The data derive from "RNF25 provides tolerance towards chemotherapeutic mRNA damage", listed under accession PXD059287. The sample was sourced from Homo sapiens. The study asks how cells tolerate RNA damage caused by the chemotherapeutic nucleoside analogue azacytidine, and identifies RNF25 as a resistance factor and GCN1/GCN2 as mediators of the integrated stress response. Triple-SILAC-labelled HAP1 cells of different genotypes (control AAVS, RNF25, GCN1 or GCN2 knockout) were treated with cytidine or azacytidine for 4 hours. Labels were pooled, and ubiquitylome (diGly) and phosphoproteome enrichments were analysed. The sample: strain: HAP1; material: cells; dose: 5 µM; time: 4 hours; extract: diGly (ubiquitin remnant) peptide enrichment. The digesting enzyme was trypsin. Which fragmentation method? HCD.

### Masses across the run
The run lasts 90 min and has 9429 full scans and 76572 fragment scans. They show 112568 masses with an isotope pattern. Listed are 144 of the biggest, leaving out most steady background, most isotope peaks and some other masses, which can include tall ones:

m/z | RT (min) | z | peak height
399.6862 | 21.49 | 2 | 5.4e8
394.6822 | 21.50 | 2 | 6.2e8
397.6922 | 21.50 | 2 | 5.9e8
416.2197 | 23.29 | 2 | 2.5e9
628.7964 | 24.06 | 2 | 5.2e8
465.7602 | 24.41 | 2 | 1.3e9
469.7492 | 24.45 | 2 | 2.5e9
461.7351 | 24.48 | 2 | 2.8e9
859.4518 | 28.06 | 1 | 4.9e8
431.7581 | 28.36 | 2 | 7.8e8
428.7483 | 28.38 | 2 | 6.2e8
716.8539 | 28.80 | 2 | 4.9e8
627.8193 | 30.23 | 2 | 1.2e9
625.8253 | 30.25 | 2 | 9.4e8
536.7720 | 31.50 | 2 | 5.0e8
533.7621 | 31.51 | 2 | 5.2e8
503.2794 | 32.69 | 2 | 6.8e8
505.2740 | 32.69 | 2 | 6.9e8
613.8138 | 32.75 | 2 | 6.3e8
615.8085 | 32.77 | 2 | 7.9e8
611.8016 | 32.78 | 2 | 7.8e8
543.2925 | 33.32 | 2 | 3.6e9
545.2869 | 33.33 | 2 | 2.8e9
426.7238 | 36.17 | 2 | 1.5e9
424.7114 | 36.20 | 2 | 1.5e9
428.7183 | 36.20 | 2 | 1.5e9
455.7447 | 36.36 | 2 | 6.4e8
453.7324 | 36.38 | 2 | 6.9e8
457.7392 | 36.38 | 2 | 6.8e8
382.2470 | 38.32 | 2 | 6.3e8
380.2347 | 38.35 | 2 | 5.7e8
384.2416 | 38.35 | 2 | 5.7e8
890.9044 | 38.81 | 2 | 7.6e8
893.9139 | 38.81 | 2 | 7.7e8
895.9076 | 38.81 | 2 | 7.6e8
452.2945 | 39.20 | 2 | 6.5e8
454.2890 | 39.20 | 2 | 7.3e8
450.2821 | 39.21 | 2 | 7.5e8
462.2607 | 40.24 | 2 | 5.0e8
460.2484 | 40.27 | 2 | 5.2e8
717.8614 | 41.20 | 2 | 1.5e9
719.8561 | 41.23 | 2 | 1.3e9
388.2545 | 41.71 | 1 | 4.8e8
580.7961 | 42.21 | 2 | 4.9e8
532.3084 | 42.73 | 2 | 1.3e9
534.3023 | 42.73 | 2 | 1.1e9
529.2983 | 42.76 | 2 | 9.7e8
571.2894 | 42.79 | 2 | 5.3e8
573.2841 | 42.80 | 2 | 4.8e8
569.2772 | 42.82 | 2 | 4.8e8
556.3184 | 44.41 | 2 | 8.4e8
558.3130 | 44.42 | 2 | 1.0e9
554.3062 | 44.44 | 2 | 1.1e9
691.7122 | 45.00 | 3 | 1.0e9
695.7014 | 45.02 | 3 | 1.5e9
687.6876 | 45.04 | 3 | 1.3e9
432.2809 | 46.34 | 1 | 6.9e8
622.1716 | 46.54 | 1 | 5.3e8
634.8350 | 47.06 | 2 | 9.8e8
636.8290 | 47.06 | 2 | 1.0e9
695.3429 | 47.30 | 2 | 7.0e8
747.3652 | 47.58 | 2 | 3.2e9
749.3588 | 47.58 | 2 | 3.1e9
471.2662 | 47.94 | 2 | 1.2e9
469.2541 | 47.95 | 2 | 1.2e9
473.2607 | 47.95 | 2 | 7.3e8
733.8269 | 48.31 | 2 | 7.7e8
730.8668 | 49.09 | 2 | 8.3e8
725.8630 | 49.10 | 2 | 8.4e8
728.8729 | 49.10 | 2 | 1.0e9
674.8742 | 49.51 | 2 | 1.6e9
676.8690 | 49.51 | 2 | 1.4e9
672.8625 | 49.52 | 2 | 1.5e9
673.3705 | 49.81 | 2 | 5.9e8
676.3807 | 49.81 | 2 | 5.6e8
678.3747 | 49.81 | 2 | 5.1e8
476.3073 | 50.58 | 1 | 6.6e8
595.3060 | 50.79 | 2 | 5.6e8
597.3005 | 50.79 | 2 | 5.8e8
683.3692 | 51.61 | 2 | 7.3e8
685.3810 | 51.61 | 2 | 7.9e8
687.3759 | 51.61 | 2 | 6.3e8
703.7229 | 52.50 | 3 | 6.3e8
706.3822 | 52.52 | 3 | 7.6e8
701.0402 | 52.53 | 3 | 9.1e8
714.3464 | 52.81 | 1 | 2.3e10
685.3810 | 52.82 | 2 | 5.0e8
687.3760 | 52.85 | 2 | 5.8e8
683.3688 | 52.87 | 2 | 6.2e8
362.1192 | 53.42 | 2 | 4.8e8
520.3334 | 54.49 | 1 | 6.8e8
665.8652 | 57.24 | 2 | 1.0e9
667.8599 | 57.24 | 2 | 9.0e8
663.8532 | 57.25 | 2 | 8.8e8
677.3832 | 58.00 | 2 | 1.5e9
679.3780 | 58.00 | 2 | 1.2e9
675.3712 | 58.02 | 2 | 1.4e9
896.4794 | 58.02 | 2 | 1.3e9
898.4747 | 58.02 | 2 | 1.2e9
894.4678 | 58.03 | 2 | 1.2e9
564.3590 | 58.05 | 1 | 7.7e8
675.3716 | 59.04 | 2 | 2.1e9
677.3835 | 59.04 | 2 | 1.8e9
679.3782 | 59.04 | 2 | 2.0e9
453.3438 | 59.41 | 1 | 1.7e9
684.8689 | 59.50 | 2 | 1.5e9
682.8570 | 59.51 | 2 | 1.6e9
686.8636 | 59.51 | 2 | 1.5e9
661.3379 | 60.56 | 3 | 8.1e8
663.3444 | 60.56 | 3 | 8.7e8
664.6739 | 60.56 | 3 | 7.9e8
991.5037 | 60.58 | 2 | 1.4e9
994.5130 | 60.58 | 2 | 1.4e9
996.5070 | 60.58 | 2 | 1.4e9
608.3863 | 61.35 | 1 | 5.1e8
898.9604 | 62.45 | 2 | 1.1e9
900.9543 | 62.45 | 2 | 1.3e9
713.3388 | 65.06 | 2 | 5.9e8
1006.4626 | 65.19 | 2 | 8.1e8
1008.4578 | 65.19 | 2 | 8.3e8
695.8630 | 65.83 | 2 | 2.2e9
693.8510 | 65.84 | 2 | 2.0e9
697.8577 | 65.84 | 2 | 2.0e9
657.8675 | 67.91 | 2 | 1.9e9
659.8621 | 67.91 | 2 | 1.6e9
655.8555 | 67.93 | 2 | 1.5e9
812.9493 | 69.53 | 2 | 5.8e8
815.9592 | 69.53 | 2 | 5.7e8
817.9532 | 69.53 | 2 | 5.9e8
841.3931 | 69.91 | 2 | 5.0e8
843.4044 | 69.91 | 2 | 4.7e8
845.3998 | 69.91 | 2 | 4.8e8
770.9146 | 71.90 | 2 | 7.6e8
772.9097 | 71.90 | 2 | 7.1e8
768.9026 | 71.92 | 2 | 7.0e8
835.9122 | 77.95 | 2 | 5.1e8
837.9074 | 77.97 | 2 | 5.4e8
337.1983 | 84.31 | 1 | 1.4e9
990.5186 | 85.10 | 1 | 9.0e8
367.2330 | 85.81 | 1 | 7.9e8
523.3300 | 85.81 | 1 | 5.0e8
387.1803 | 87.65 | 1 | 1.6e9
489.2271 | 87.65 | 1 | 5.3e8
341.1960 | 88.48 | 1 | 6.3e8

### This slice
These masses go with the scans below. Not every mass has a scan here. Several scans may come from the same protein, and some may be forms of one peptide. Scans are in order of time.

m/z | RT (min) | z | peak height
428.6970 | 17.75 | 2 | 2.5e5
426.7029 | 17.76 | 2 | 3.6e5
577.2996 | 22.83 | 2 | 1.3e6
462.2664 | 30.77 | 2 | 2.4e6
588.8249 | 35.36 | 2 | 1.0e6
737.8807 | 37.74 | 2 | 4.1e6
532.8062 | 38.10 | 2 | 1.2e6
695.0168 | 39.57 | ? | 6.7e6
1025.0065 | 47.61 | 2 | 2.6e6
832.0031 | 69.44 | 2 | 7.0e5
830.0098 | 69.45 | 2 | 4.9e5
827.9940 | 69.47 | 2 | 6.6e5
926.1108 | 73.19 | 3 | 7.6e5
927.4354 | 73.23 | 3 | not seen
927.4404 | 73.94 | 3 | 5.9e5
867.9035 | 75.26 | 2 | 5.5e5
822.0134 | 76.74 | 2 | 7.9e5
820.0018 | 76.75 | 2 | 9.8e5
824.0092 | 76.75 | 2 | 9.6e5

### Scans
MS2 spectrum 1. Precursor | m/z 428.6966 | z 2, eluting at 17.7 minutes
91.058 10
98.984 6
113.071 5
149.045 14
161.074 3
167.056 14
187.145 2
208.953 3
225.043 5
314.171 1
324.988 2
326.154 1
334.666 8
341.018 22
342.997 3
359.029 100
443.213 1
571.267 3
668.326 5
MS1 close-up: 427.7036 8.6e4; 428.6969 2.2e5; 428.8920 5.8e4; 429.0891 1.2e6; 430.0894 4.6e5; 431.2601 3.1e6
Ranked matches: {"GMPQEER[Label:13C(6)15N(4)]": 0.90}
Peak identities:
161.07,a2
314.17,y2
326.15,y5-NH3++
334.67,y5++
443.21,y3
571.27,y4
668.33,y5

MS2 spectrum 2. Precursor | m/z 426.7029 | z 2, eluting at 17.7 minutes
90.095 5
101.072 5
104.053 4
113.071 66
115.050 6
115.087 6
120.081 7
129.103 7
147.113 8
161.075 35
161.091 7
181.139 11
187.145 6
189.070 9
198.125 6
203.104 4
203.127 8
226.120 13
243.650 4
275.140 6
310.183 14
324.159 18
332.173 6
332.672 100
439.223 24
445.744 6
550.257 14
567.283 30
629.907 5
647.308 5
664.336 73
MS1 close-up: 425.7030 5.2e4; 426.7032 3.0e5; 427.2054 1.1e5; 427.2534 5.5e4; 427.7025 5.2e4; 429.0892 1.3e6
Relative to scan 1, the neutral mass is about 3.99 Da lighter. Shifted by that mass, divided by the ion's charge: scan 1's y2 to 310.18, y3 to 439.22, y4 to 567.28, y5 to 664.34, y5++ to 332.67.
Ranked matches: {"GMPQEER[Label:13C(6)]": 0.99}
Peak identities:
101.07,imm Q
104.05,imm M
161.08,a2
181.14,y1
189.07,b2
198.13,internal PQ-CO
226.12,internal PQ
275.14,y4-H2O++
310.18,y2
324.16,y5-NH3++
332.67,y5++
439.22,y3
550.26,y4-NH3
567.28,y4
647.31,y5-NH3
664.34,y5

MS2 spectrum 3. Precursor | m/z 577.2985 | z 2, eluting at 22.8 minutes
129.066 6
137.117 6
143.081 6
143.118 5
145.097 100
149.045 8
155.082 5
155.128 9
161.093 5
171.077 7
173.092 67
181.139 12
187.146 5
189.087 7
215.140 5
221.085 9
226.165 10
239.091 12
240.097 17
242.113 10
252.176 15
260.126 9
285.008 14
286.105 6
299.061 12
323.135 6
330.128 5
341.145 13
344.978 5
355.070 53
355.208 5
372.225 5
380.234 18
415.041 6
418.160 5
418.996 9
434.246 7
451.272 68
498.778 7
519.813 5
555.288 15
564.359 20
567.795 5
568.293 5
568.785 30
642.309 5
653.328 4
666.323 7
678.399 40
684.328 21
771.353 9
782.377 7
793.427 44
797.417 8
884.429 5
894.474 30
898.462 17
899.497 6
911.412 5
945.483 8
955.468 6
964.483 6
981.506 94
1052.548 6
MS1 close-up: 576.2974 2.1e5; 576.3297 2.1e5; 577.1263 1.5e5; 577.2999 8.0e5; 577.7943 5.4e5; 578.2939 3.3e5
Ranked matches: {"ATSDTLESPPK[Label:13C(6)15N(2)]": 0.90}
Peak identities:
137.12,y1-H2O
145.10,a2
155.08,b2-H2O
155.13,y1
161.09,internal TS-CO
171.08,internal TS-H2O
173.09,b2
187.15,internal TL-CO
189.09,internal TS
215.14,internal TL
242.11,b3-H2O
252.18,y2
260.13,b3
568.29,precursor-H2O++
568.79,precursor-NH3++
678.40,y6
894.47,y8
964.48,y9-NH3
981.51,y9

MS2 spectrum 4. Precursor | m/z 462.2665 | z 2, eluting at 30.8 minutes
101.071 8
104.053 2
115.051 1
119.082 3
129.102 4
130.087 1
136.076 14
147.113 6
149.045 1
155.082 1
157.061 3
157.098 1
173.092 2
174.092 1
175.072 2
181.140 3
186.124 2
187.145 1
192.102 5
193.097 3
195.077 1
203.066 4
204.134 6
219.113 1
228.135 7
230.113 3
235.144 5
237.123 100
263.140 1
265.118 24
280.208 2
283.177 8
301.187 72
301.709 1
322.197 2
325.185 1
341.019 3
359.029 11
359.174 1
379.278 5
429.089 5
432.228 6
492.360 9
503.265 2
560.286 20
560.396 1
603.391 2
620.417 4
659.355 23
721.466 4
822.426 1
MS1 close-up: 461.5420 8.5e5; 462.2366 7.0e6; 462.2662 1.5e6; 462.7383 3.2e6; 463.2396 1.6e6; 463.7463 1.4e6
Ranked matches: {"SDTQLVVR[Label:13C(6)]": 0.90}
Peak identities:
101.07,imm Q
175.07,a2
181.14,y1
203.07,b2
280.21,y2
379.28,y3
492.36,y4
603.39,y5-NH3
620.42,y5
721.47,y6

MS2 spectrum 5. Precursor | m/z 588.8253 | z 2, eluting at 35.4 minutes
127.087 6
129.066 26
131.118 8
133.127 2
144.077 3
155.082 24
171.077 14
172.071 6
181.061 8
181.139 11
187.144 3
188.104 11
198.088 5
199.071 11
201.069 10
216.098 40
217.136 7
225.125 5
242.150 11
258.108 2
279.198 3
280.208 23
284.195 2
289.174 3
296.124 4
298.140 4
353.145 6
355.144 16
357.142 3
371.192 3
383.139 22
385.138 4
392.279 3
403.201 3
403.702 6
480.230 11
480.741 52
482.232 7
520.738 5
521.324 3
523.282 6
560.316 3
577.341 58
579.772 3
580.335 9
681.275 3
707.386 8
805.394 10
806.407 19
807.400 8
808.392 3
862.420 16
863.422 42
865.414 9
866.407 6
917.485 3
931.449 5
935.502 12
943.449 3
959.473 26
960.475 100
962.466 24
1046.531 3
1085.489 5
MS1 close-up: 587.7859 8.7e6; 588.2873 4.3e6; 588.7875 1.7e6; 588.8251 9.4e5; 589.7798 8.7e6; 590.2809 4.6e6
Ranked matches: {"IQEVADELQK[Label:2H(4)]": 0.85}
Peak identities:
133.13,y1-H2O
225.13,b2-NH3
242.15,b2
279.20,y2
371.19,b3
392.28,y3
521.32,y4
523.28,b5-H2O
707.39,y6
917.49,y8-H2O
935.50,y8
1046.53,y9-NH3

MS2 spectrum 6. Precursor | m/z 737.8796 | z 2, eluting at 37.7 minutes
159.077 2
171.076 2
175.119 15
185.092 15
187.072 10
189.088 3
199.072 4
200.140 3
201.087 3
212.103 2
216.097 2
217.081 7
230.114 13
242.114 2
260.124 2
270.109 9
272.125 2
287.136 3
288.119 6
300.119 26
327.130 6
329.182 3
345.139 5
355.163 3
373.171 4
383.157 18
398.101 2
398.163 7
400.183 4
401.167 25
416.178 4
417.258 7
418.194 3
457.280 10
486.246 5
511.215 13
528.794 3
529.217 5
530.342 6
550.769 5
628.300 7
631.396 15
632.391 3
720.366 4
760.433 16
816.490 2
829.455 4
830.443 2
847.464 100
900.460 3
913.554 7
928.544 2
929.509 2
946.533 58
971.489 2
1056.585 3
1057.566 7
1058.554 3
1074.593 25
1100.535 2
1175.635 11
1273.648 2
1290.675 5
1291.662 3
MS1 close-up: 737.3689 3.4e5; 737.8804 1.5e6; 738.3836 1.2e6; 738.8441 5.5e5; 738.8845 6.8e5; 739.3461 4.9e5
Ranked matches: {"[Acetyl]-AADTQVSETLK[GG]R": 0.99}
Peak identities:
159.08,internal AD-CO
175.12,y1
185.09,b2
187.07,internal AD
189.09,internal DT-CO
199.07,internal DT-H2O
212.10,internal TQ-H2O
217.08,internal DT
230.11,internal TQ
270.11,internal ADT-H2O
272.13,a3
288.12,internal ADT
300.12,b3
327.13,internal DTQ-H2O
329.18,internal TQV
345.14,internal DTQ
373.17,a4
383.16,b4-H2O
401.17,b4
416.18,internal ADTQ
417.26,y2
457.28,internal TLK[GG]
511.22,b5-H2O
528.79,y8-H2O++
530.34,y3
628.30,b6
631.40,y4
760.43,y5
829.46,y6-H2O
830.44,y6-NH3
847.46,y6
929.51,y7-NH3
946.53,y7
1056.59,y8-H2O
1057.57,y8-NH3
1074.59,y8
1175.64,y9
1273.65,y10-NH3
1290.68,y10

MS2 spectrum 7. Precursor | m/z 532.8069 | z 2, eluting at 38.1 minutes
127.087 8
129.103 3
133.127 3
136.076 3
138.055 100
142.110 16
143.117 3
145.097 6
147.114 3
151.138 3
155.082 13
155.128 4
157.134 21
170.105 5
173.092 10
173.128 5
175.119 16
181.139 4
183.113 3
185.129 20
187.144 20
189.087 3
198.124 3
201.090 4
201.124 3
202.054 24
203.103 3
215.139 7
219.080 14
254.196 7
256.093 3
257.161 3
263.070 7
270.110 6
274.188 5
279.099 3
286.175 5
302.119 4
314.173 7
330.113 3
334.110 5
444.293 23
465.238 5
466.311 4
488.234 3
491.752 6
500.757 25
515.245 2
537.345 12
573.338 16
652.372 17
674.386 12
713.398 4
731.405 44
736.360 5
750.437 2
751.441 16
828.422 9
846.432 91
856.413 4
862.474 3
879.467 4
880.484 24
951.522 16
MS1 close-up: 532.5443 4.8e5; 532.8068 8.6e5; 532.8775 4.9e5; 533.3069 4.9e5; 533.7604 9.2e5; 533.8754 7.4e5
Ranked matches: {"IAEVDASVVR[Label:13C(6)]": 0.99}
Peak identities:
157.13,a2
181.14,y1
185.13,b2
286.18,a3
314.17,b3
466.31,y4
537.35,y5
652.37,y6
751.44,y7
862.47,y8-H2O
880.48,y8
951.52,y9

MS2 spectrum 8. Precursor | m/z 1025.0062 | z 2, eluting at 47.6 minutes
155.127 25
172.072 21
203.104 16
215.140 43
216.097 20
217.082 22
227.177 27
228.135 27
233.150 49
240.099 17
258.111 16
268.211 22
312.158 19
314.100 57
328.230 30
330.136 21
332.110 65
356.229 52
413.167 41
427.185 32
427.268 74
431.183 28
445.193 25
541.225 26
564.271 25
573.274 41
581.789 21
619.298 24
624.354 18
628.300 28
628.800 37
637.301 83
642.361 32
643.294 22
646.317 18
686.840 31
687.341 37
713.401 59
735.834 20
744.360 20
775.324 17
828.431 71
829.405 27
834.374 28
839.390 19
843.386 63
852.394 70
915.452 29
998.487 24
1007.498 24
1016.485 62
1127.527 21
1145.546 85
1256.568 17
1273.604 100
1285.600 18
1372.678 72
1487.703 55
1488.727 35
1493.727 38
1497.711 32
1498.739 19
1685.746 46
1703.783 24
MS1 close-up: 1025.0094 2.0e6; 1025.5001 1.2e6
Ranked matches: {"K[GG]LASQADSTEQVDDTILT": 0.99}
Peak identities:
215.14,y2-H2O
216.10,internal SQ
217.08,internal DT
227.18,internal IL
228.14,internal QV
233.15,y2
240.10,internal EQ-H2O
258.11,internal EQ
314.10,internal DDT-H2O
328.23,a2
332.11,internal DDT
356.23,b2
427.27,b3
445.19,internal DDTI
564.27,b10-H2O++
573.27,b10++
624.35,b5-H2O
628.30,b11-H2O++
628.80,b11-NH3++
637.30,b11++
642.36,b5
686.84,b12++
687.34,b12++ 13C
713.40,b6
735.83,b13-NH3++
744.36,b13++
828.43,b7
843.39,b15-H2O++
852.39,b15++
915.45,b8
998.49,b9-H2O
1016.49,b9
1127.53,b10-H2O
1145.55,b10
1256.57,b11-NH3
1273.60,b11
1372.68,b12
1487.70,b13
1685.75,b15-H2O
1703.78,b15

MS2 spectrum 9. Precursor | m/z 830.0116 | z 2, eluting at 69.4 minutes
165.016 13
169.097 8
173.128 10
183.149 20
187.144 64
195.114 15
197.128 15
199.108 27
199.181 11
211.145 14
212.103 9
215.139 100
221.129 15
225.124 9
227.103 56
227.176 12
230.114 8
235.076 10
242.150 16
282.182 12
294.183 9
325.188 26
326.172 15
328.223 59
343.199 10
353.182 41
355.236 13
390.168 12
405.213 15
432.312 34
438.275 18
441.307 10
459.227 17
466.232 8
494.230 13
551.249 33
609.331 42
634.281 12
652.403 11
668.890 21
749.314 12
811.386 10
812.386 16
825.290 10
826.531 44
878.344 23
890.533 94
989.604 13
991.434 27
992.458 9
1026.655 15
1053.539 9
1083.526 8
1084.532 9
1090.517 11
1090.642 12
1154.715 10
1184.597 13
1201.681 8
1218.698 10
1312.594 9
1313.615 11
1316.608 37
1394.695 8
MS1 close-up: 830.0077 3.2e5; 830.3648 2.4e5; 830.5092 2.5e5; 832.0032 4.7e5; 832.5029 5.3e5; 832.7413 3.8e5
Ranked matches: {"TIIIQTVPTLM[Oxidation]PLAK[Label:2H(4)]": 0.99}
Peak identities:
187.14,a2
197.13,b2-H2O
215.14,b2
282.18,internal PLA
325.19,internal IQT-H2O
328.22,b3
343.20,internal IQT
355.24,internal IIQ
432.31,y4
441.31,b4
459.23,internal PTLM[Oxidation]
652.40,b6-H2O
826.53,y8-CH4SO
890.53,y8
989.60,y9
1026.66,y10-CH4SO
1090.64,y10
1154.72,y11-CH4SO
1201.68,y11-NH3
1218.70,y11

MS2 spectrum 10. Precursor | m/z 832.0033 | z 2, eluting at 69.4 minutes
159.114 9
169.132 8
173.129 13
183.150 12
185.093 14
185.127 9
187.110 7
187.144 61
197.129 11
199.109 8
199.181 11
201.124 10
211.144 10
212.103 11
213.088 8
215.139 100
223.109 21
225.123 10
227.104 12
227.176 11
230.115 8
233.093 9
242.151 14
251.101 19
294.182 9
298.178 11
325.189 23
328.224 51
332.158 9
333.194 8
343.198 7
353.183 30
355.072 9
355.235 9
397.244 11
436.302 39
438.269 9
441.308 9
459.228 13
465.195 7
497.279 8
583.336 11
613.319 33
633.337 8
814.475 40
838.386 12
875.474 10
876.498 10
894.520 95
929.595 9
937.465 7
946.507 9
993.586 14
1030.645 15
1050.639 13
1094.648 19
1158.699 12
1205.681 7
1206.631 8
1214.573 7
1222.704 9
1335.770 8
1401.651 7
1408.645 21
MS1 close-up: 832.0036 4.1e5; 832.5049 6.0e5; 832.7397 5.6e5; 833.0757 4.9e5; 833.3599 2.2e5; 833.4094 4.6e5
Against scan 9, the neutral mass is about 3.98 Da heavier. Shared peaks include that scan's b2, b3 and b4. Shifted by that mass: that scan's y4 to 436.30, y8 to 894.52, y9 to 993.59, y10 to 1094.65, y11 to 1222.70.
Ranked matches: {"TIIIQTVPTLM[Oxidation]PLAK[Label:13C(6)15N(2)]": 0.99}
Peak identities:
173.13,internal TV-CO
183.15,internal PL-CO
185.13,internal LA
187.14,a2
197.13,b2-H2O
199.11,internal PT
199.18,internal II-CO
201.12,internal TV
211.14,internal PL
212.10,internal QT-H2O
215.14,b2
227.18,internal II
230.12,internal QT
242.15,internal IQ
298.18,internal TVP
325.19,internal IQT-H2O
328.22,b3
343.20,internal IQT
355.24,internal IIQ
436.30,y4
441.31,b4
459.23,internal PTLM[Oxidation]
583.34,y5
894.52,y8
929.60,y9-CH4SO
993.59,y9
1030.65,y10-CH4SO
1094.65,y10
1158.70,y11-CH4SO
1205.68,y11-NH3
1222.70,y11
1335.77,y12

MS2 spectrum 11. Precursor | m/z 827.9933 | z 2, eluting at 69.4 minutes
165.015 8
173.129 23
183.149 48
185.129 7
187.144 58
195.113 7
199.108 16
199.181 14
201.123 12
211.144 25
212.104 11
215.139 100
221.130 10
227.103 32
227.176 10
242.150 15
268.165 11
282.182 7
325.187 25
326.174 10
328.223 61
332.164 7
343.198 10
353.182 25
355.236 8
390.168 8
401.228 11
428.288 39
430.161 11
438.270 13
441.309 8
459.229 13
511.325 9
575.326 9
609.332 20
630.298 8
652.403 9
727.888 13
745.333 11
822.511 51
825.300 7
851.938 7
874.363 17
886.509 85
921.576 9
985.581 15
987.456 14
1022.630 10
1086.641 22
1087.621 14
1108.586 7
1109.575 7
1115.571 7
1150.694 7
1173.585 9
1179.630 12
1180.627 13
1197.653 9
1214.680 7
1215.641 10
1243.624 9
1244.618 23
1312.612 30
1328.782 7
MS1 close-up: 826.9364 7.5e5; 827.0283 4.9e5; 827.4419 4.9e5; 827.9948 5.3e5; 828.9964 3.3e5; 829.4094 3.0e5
Against scan 9, this peptide measures about 4.04 Da lighter. The peaks in common include that scan's b2, b3 and b4. Moved by the same mass: scan 9's y8 to 886.51, y9 to 985.58, y11 to 1214.68.
Ranked matches: {"TIIIQTVPTLM[Oxidation]PLAK": 0.99}
Peak identities:
187.14,a2
201.12,y2-NH3
215.14,b2
282.18,internal PLA
325.19,internal IQT-H2O
328.22,b3
343.20,internal IQT
355.24,internal IIQ
428.29,y4
441.31,b4
459.23,internal PTLM[Oxidation]
511.33,y5-CH4SO
575.33,y5
652.40,b6-H2O
822.51,y8-CH4SO
886.51,y8
921.58,y9-CH4SO
985.58,y9
1022.63,y10-CH4SO
1086.64,y10
1150.69,y11-CH4SO
1197.65,y11-NH3
1214.68,y11

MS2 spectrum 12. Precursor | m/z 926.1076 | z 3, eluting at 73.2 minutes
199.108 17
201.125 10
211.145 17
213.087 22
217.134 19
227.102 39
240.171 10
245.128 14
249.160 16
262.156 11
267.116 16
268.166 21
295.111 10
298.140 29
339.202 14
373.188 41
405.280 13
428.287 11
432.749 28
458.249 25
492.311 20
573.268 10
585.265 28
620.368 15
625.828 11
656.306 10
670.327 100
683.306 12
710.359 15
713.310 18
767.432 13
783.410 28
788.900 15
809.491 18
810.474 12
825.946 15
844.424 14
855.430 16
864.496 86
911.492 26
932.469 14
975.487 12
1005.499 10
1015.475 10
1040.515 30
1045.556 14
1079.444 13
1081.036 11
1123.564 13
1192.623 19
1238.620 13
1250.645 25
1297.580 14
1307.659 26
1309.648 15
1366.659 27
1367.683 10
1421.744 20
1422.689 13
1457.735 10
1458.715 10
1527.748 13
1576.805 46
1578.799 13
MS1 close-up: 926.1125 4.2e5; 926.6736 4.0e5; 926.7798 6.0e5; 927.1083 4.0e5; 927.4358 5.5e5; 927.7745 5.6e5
Ranked matches: {"YIYDQC[+125.0477]PAVAGYGPIEQLPDYNR[+6.0201]": 0.90}
Peak identities:
249.16,a2
268.17,internal PAV
339.20,internal QLP
458.25,y3
573.27,y4
625.83,y10++
670.33,y5
683.31,b5
783.41,y6
1040.52,y8
1079.44,b8
1250.65,y10
1307.66,y11
1527.75,y13

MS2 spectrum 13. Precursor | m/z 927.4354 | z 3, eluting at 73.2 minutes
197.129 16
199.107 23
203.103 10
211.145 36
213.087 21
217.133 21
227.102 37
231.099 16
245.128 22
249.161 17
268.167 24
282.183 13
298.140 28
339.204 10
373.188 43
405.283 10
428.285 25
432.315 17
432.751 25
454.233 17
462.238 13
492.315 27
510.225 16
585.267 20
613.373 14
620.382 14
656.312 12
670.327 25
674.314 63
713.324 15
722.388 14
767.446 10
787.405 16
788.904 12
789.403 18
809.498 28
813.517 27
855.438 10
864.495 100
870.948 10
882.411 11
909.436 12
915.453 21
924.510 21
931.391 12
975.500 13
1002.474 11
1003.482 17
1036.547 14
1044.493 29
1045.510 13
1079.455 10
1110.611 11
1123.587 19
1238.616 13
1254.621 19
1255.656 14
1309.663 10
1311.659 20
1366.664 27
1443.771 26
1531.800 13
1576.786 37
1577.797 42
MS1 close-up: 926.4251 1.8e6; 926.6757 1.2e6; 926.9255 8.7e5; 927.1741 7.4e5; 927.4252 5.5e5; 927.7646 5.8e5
Against scan 12, the neutral mass is about 3.98 Da heavier. Recurring here: scan 12's b8. Shifted by that mass: that scan's y3 to 462.24, y5 to 674.31, y6 to 787.41, y8 to 1044.49, y10 to 1254.62.
Ranked matches: {"YIYDQC[+125.0477]PAVAGYGPIEQLPDYNR[+10.0083]": 0.90}
Peak identities:
249.16,a2
462.24,y3
656.31,y5-H2O
674.31,y5
787.41,y6
915.45,y7
1044.49,y8
1079.46,b8
1254.62,y10
1311.66,y11

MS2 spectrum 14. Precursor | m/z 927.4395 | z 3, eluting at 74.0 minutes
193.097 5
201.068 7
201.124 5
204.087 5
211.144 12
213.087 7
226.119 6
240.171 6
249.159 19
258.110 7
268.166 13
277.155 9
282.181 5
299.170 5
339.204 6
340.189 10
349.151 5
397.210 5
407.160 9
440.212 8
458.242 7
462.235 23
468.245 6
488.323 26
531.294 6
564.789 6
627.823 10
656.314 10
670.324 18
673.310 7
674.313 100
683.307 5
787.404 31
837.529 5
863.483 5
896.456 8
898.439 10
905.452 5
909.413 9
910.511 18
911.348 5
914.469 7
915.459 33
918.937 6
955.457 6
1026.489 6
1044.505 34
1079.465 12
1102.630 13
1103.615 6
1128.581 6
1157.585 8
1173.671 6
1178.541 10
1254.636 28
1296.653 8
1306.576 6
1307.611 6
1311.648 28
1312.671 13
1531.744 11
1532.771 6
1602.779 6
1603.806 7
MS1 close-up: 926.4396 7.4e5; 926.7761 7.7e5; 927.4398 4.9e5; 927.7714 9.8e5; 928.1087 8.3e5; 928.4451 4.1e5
Same precursor as scan 13. The peaks in common include that scan's b8, y3, y5, y6, y7, y8, y10 and y11.
Ranked matches: {"YIYDQC[+125.0477]PAVAGYGPIEQLPDYNR[+10.0083]": 0.90}
Peak identities:
211.14,internal PI
213.09,internal PD
249.16,a2
258.11,internal EQ
268.17,internal PAV
277.16,b2
299.17,y2
339.20,internal QLP
340.19,internal PIE
349.15,internal AGYG
397.21,internal GPIE
407.16,internal YDQ
440.21,b3
462.24,y3
468.25,internal PIEQ
627.82,y10++
656.31,y5-H2O
674.31,y5
683.31,b5
787.40,y6
898.44,y7-NH3
911.35,b6
915.46,y7
1026.49,y8-H2O
1044.51,y8
1079.47,b8
1157.59,y9
1178.54,b9
1254.64,y10
1306.58,b11
1311.65,y11
1531.74,y13
1602.78,y14

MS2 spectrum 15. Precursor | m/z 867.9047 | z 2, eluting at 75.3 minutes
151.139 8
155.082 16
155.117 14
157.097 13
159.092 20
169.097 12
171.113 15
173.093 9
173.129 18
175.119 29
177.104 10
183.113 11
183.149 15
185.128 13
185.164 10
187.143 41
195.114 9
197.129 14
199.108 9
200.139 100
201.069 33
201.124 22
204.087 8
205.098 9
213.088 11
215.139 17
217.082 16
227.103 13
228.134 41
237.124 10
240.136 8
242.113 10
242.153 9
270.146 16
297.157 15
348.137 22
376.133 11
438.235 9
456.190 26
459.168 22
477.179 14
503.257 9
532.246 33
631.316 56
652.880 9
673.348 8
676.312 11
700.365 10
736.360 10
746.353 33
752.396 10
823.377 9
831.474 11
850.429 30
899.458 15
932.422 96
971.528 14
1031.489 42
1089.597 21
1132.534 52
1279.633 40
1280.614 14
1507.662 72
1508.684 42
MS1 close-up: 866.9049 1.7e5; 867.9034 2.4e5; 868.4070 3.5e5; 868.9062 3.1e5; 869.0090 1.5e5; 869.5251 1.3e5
Ranked matches: {"NIC[+125.0477]FTVWDVGGQDR": 0.90}
Peak identities:
157.10,internal VG
159.09,imm W
173.13,internal TV-CO
175.12,y1
183.11,internal TV-H2O
200.14,a2
201.12,internal TV
228.13,b2
348.14,internal C[+125.0477]F-CO
376.13,internal C[+125.0477]F
456.19,b3
459.17,internal C[+125.0477]FT-H2O
477.18,internal C[+125.0477]FT
532.25,y5
631.32,y6
932.42,y8
1031.49,y9
1132.53,y10
1507.66,y12

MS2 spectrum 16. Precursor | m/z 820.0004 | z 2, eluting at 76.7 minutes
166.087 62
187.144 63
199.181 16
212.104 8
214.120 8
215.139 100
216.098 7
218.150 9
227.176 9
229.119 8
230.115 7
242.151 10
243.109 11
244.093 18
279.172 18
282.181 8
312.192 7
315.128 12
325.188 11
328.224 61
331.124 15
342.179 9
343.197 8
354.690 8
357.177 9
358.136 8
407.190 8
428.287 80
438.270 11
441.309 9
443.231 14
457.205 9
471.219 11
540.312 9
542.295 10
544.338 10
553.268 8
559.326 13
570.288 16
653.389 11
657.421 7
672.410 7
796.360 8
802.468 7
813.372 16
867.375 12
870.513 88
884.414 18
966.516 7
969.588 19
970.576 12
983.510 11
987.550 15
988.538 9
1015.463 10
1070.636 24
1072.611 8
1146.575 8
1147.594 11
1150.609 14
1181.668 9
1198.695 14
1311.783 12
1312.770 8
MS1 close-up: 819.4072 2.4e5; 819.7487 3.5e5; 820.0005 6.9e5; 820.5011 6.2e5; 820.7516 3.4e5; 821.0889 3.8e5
Compared with scan 11, this peptide measures about 15.99 Da lighter. The peaks in common include scan 11's b2, b3, b4 and y4. Moved by the same mass: scan 11's y5 to 559.33, y8 to 870.51, y9 to 969.59, y10 to 1070.64, y11 to 1198.70.
Ranked matches: {"TIIIQTVPTLMPLAK": 0.99}
Peak identities:
187.14,a2
199.18,internal II-CO
212.10,internal QT-H2O
215.14,b2
218.15,y2
227.18,internal II
230.12,internal QT
242.15,internal IQ
282.18,internal PLA
312.19,internal PTL
325.19,internal IQT-H2O
328.22,b3
343.20,internal IQT
428.29,y4
441.31,b4
443.23,internal PTLM
542.30,y5-NH3
559.33,y5
653.39,b6-NH3
672.41,y6
870.51,y8
969.59,y9
1070.64,y10
1181.67,y11-NH3
1198.70,y11
1311.78,y12

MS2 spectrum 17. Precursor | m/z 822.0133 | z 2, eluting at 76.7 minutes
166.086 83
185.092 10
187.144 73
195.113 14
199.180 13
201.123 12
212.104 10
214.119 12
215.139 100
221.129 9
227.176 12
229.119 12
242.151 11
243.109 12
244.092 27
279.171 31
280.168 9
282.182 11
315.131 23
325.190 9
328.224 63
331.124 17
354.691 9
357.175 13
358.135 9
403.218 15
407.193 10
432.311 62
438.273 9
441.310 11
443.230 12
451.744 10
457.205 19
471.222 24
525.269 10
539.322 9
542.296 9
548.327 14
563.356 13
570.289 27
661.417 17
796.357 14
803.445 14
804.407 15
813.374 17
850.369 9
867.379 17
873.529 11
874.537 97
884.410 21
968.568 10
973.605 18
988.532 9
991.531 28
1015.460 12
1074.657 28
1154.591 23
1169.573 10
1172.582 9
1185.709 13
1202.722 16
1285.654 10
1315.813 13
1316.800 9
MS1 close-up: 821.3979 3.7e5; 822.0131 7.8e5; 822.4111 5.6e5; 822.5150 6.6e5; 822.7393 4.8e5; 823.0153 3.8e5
Against scan 16, the neutral mass is about 4.03 Da heavier. The peaks in common include that scan's b2, b3 and b4. Moved by the same mass: that scan's y4 to 432.31, y5 to 563.36, y8 to 874.54, y9 to 973.61, y10 to 1074.66.
Ranked matches: {"TIIIQTVPTLMPLAK[Label:2H(4)]": 0.99}
Peak identities:
187.14,a2
215.14,b2
282.18,internal PLA
328.22,b3
432.31,y4
441.31,b4
563.36,y5
874.54,y8
973.61,y9
1074.66,y10
1202.72,y11
1315.81,y12

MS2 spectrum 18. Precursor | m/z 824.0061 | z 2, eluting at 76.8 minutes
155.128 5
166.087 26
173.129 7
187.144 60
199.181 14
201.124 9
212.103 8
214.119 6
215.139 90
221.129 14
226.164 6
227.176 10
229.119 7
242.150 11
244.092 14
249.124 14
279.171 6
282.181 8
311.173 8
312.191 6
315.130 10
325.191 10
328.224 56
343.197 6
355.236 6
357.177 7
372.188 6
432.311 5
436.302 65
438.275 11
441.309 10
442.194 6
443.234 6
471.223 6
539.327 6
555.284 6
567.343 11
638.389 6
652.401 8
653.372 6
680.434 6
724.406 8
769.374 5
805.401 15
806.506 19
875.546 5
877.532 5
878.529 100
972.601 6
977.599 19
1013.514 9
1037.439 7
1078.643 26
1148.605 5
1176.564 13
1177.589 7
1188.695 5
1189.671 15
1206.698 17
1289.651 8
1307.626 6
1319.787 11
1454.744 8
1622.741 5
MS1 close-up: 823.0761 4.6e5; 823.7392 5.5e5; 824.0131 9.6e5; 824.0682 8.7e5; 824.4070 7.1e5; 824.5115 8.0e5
Compared with scan 16, this peptide measures about 8.01 Da heavier. Recurring here: that scan's b2, b3 and b4. Moved by the same mass: that scan's y2 to 226.16, y4 to 436.30, y5 to 567.34, y6 to 680.43, y8 to 878.53.
Ranked matches: {"TIIIQTVPTLMPLAK[Label:13C(6)15N(2)]": 0.99}
Peak identities:
155.13,y1
173.13,internal TV-CO
187.14,a2
199.18,internal II-CO
201.12,internal TV
215.14,b2
226.16,y2
227.18,internal II
242.15,internal IQ
282.18,internal PLA
312.19,internal PTL
325.19,internal IQT-H2O
328.22,b3
343.20,internal IQT
355.24,internal IIQ
436.30,y4
441.31,b4
443.23,internal PTLM
567.34,y5
652.40,b6-H2O
653.37,internal PTLMPL
680.43,y6
878.53,y8
977.60,y9
1078.64,y10
1188.70,y11-H2O
1189.67,y11-NH3
1206.70,y11
1319.79,y12

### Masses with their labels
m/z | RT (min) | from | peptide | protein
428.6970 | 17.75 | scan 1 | GMPQEER[Label:13C(6)15N(4)] | DDX39B
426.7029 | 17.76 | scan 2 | GMPQEER[Label:13C(6)] | DDX39B
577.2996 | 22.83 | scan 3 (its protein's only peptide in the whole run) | ATSDTLESPPK[Label:13C(6)15N(2)] | USP1 (rests on one peptide)
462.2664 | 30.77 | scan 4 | SDTQLVVR[Label:13C(6)] | GCN1
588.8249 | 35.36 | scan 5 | IQEVADELQK[Label:2H(4)] | ARF4
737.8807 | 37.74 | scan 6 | [Acetyl]-AADTQVSETLK[GG]R | GCN1
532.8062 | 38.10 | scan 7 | IAEVDASVVR[Label:13C(6)] | UQCRC1
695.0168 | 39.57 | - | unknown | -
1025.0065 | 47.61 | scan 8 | K[GG]LASQADSTEQVDDTILT | GCN1
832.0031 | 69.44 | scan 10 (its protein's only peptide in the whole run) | TIIIQTVPTLM[Oxidation]PLAK[Label:13C(6)15N(2)] | ATF6 (rests on one peptide)
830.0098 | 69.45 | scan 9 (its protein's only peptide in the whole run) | TIIIQTVPTLM[Oxidation]PLAK[Label:2H(4)] | ATF6 (rests on one peptide)
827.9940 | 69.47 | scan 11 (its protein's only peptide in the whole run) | TIIIQTVPTLM[Oxidation]PLAK | ATF6 (rests on one peptide)
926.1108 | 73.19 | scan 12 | YIYDQC[+125.0477]PAVAGYGPIEQLPDYNR[+6.0201] | UQCRC1
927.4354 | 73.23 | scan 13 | YIYDQC[+125.0477]PAVAGYGPIEQLPDYNR[+10.0083] | UQCRC1
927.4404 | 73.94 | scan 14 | YIYDQC[+125.0477]PAVAGYGPIEQLPDYNR[+10.0083] | UQCRC1
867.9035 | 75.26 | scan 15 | NIC[+125.0477]FTVWDVGGQDR | ARF4
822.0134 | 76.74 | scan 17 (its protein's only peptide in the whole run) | TIIIQTVPTLMPLAK[Label:2H(4)] | ATF6 (rests on one peptide)
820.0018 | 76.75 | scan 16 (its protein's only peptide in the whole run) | TIIIQTVPTLMPLAK | ATF6 (rests on one peptide)
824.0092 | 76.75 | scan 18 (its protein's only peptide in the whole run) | TIIIQTVPTLMPLAK[Label:13C(6)15N(2)] | ATF6 (rests on one peptide)

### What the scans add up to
- Scans 4, 6 and 8: 3 peptides of Stalled ribosome sensor GCN1 (GCN1, Q92616). These scans cover residues 2-13, 1894-1901 and 2654-2671 of its 2671 residues.
- Scans 5 and 15: 2 peptides of ADP-ribosylation factor 4 (ARF4, P18085). These scans cover residues 60-73 and 100-109 of its 180 residues.
- Scans 7, 12, 13 and 14: 2 peptides of Cytochrome b-c1 complex subunit 1, mitochondrial (UQCRC1, P31930). These scans cover residues 433-442 and 448-470 of its 480 residues.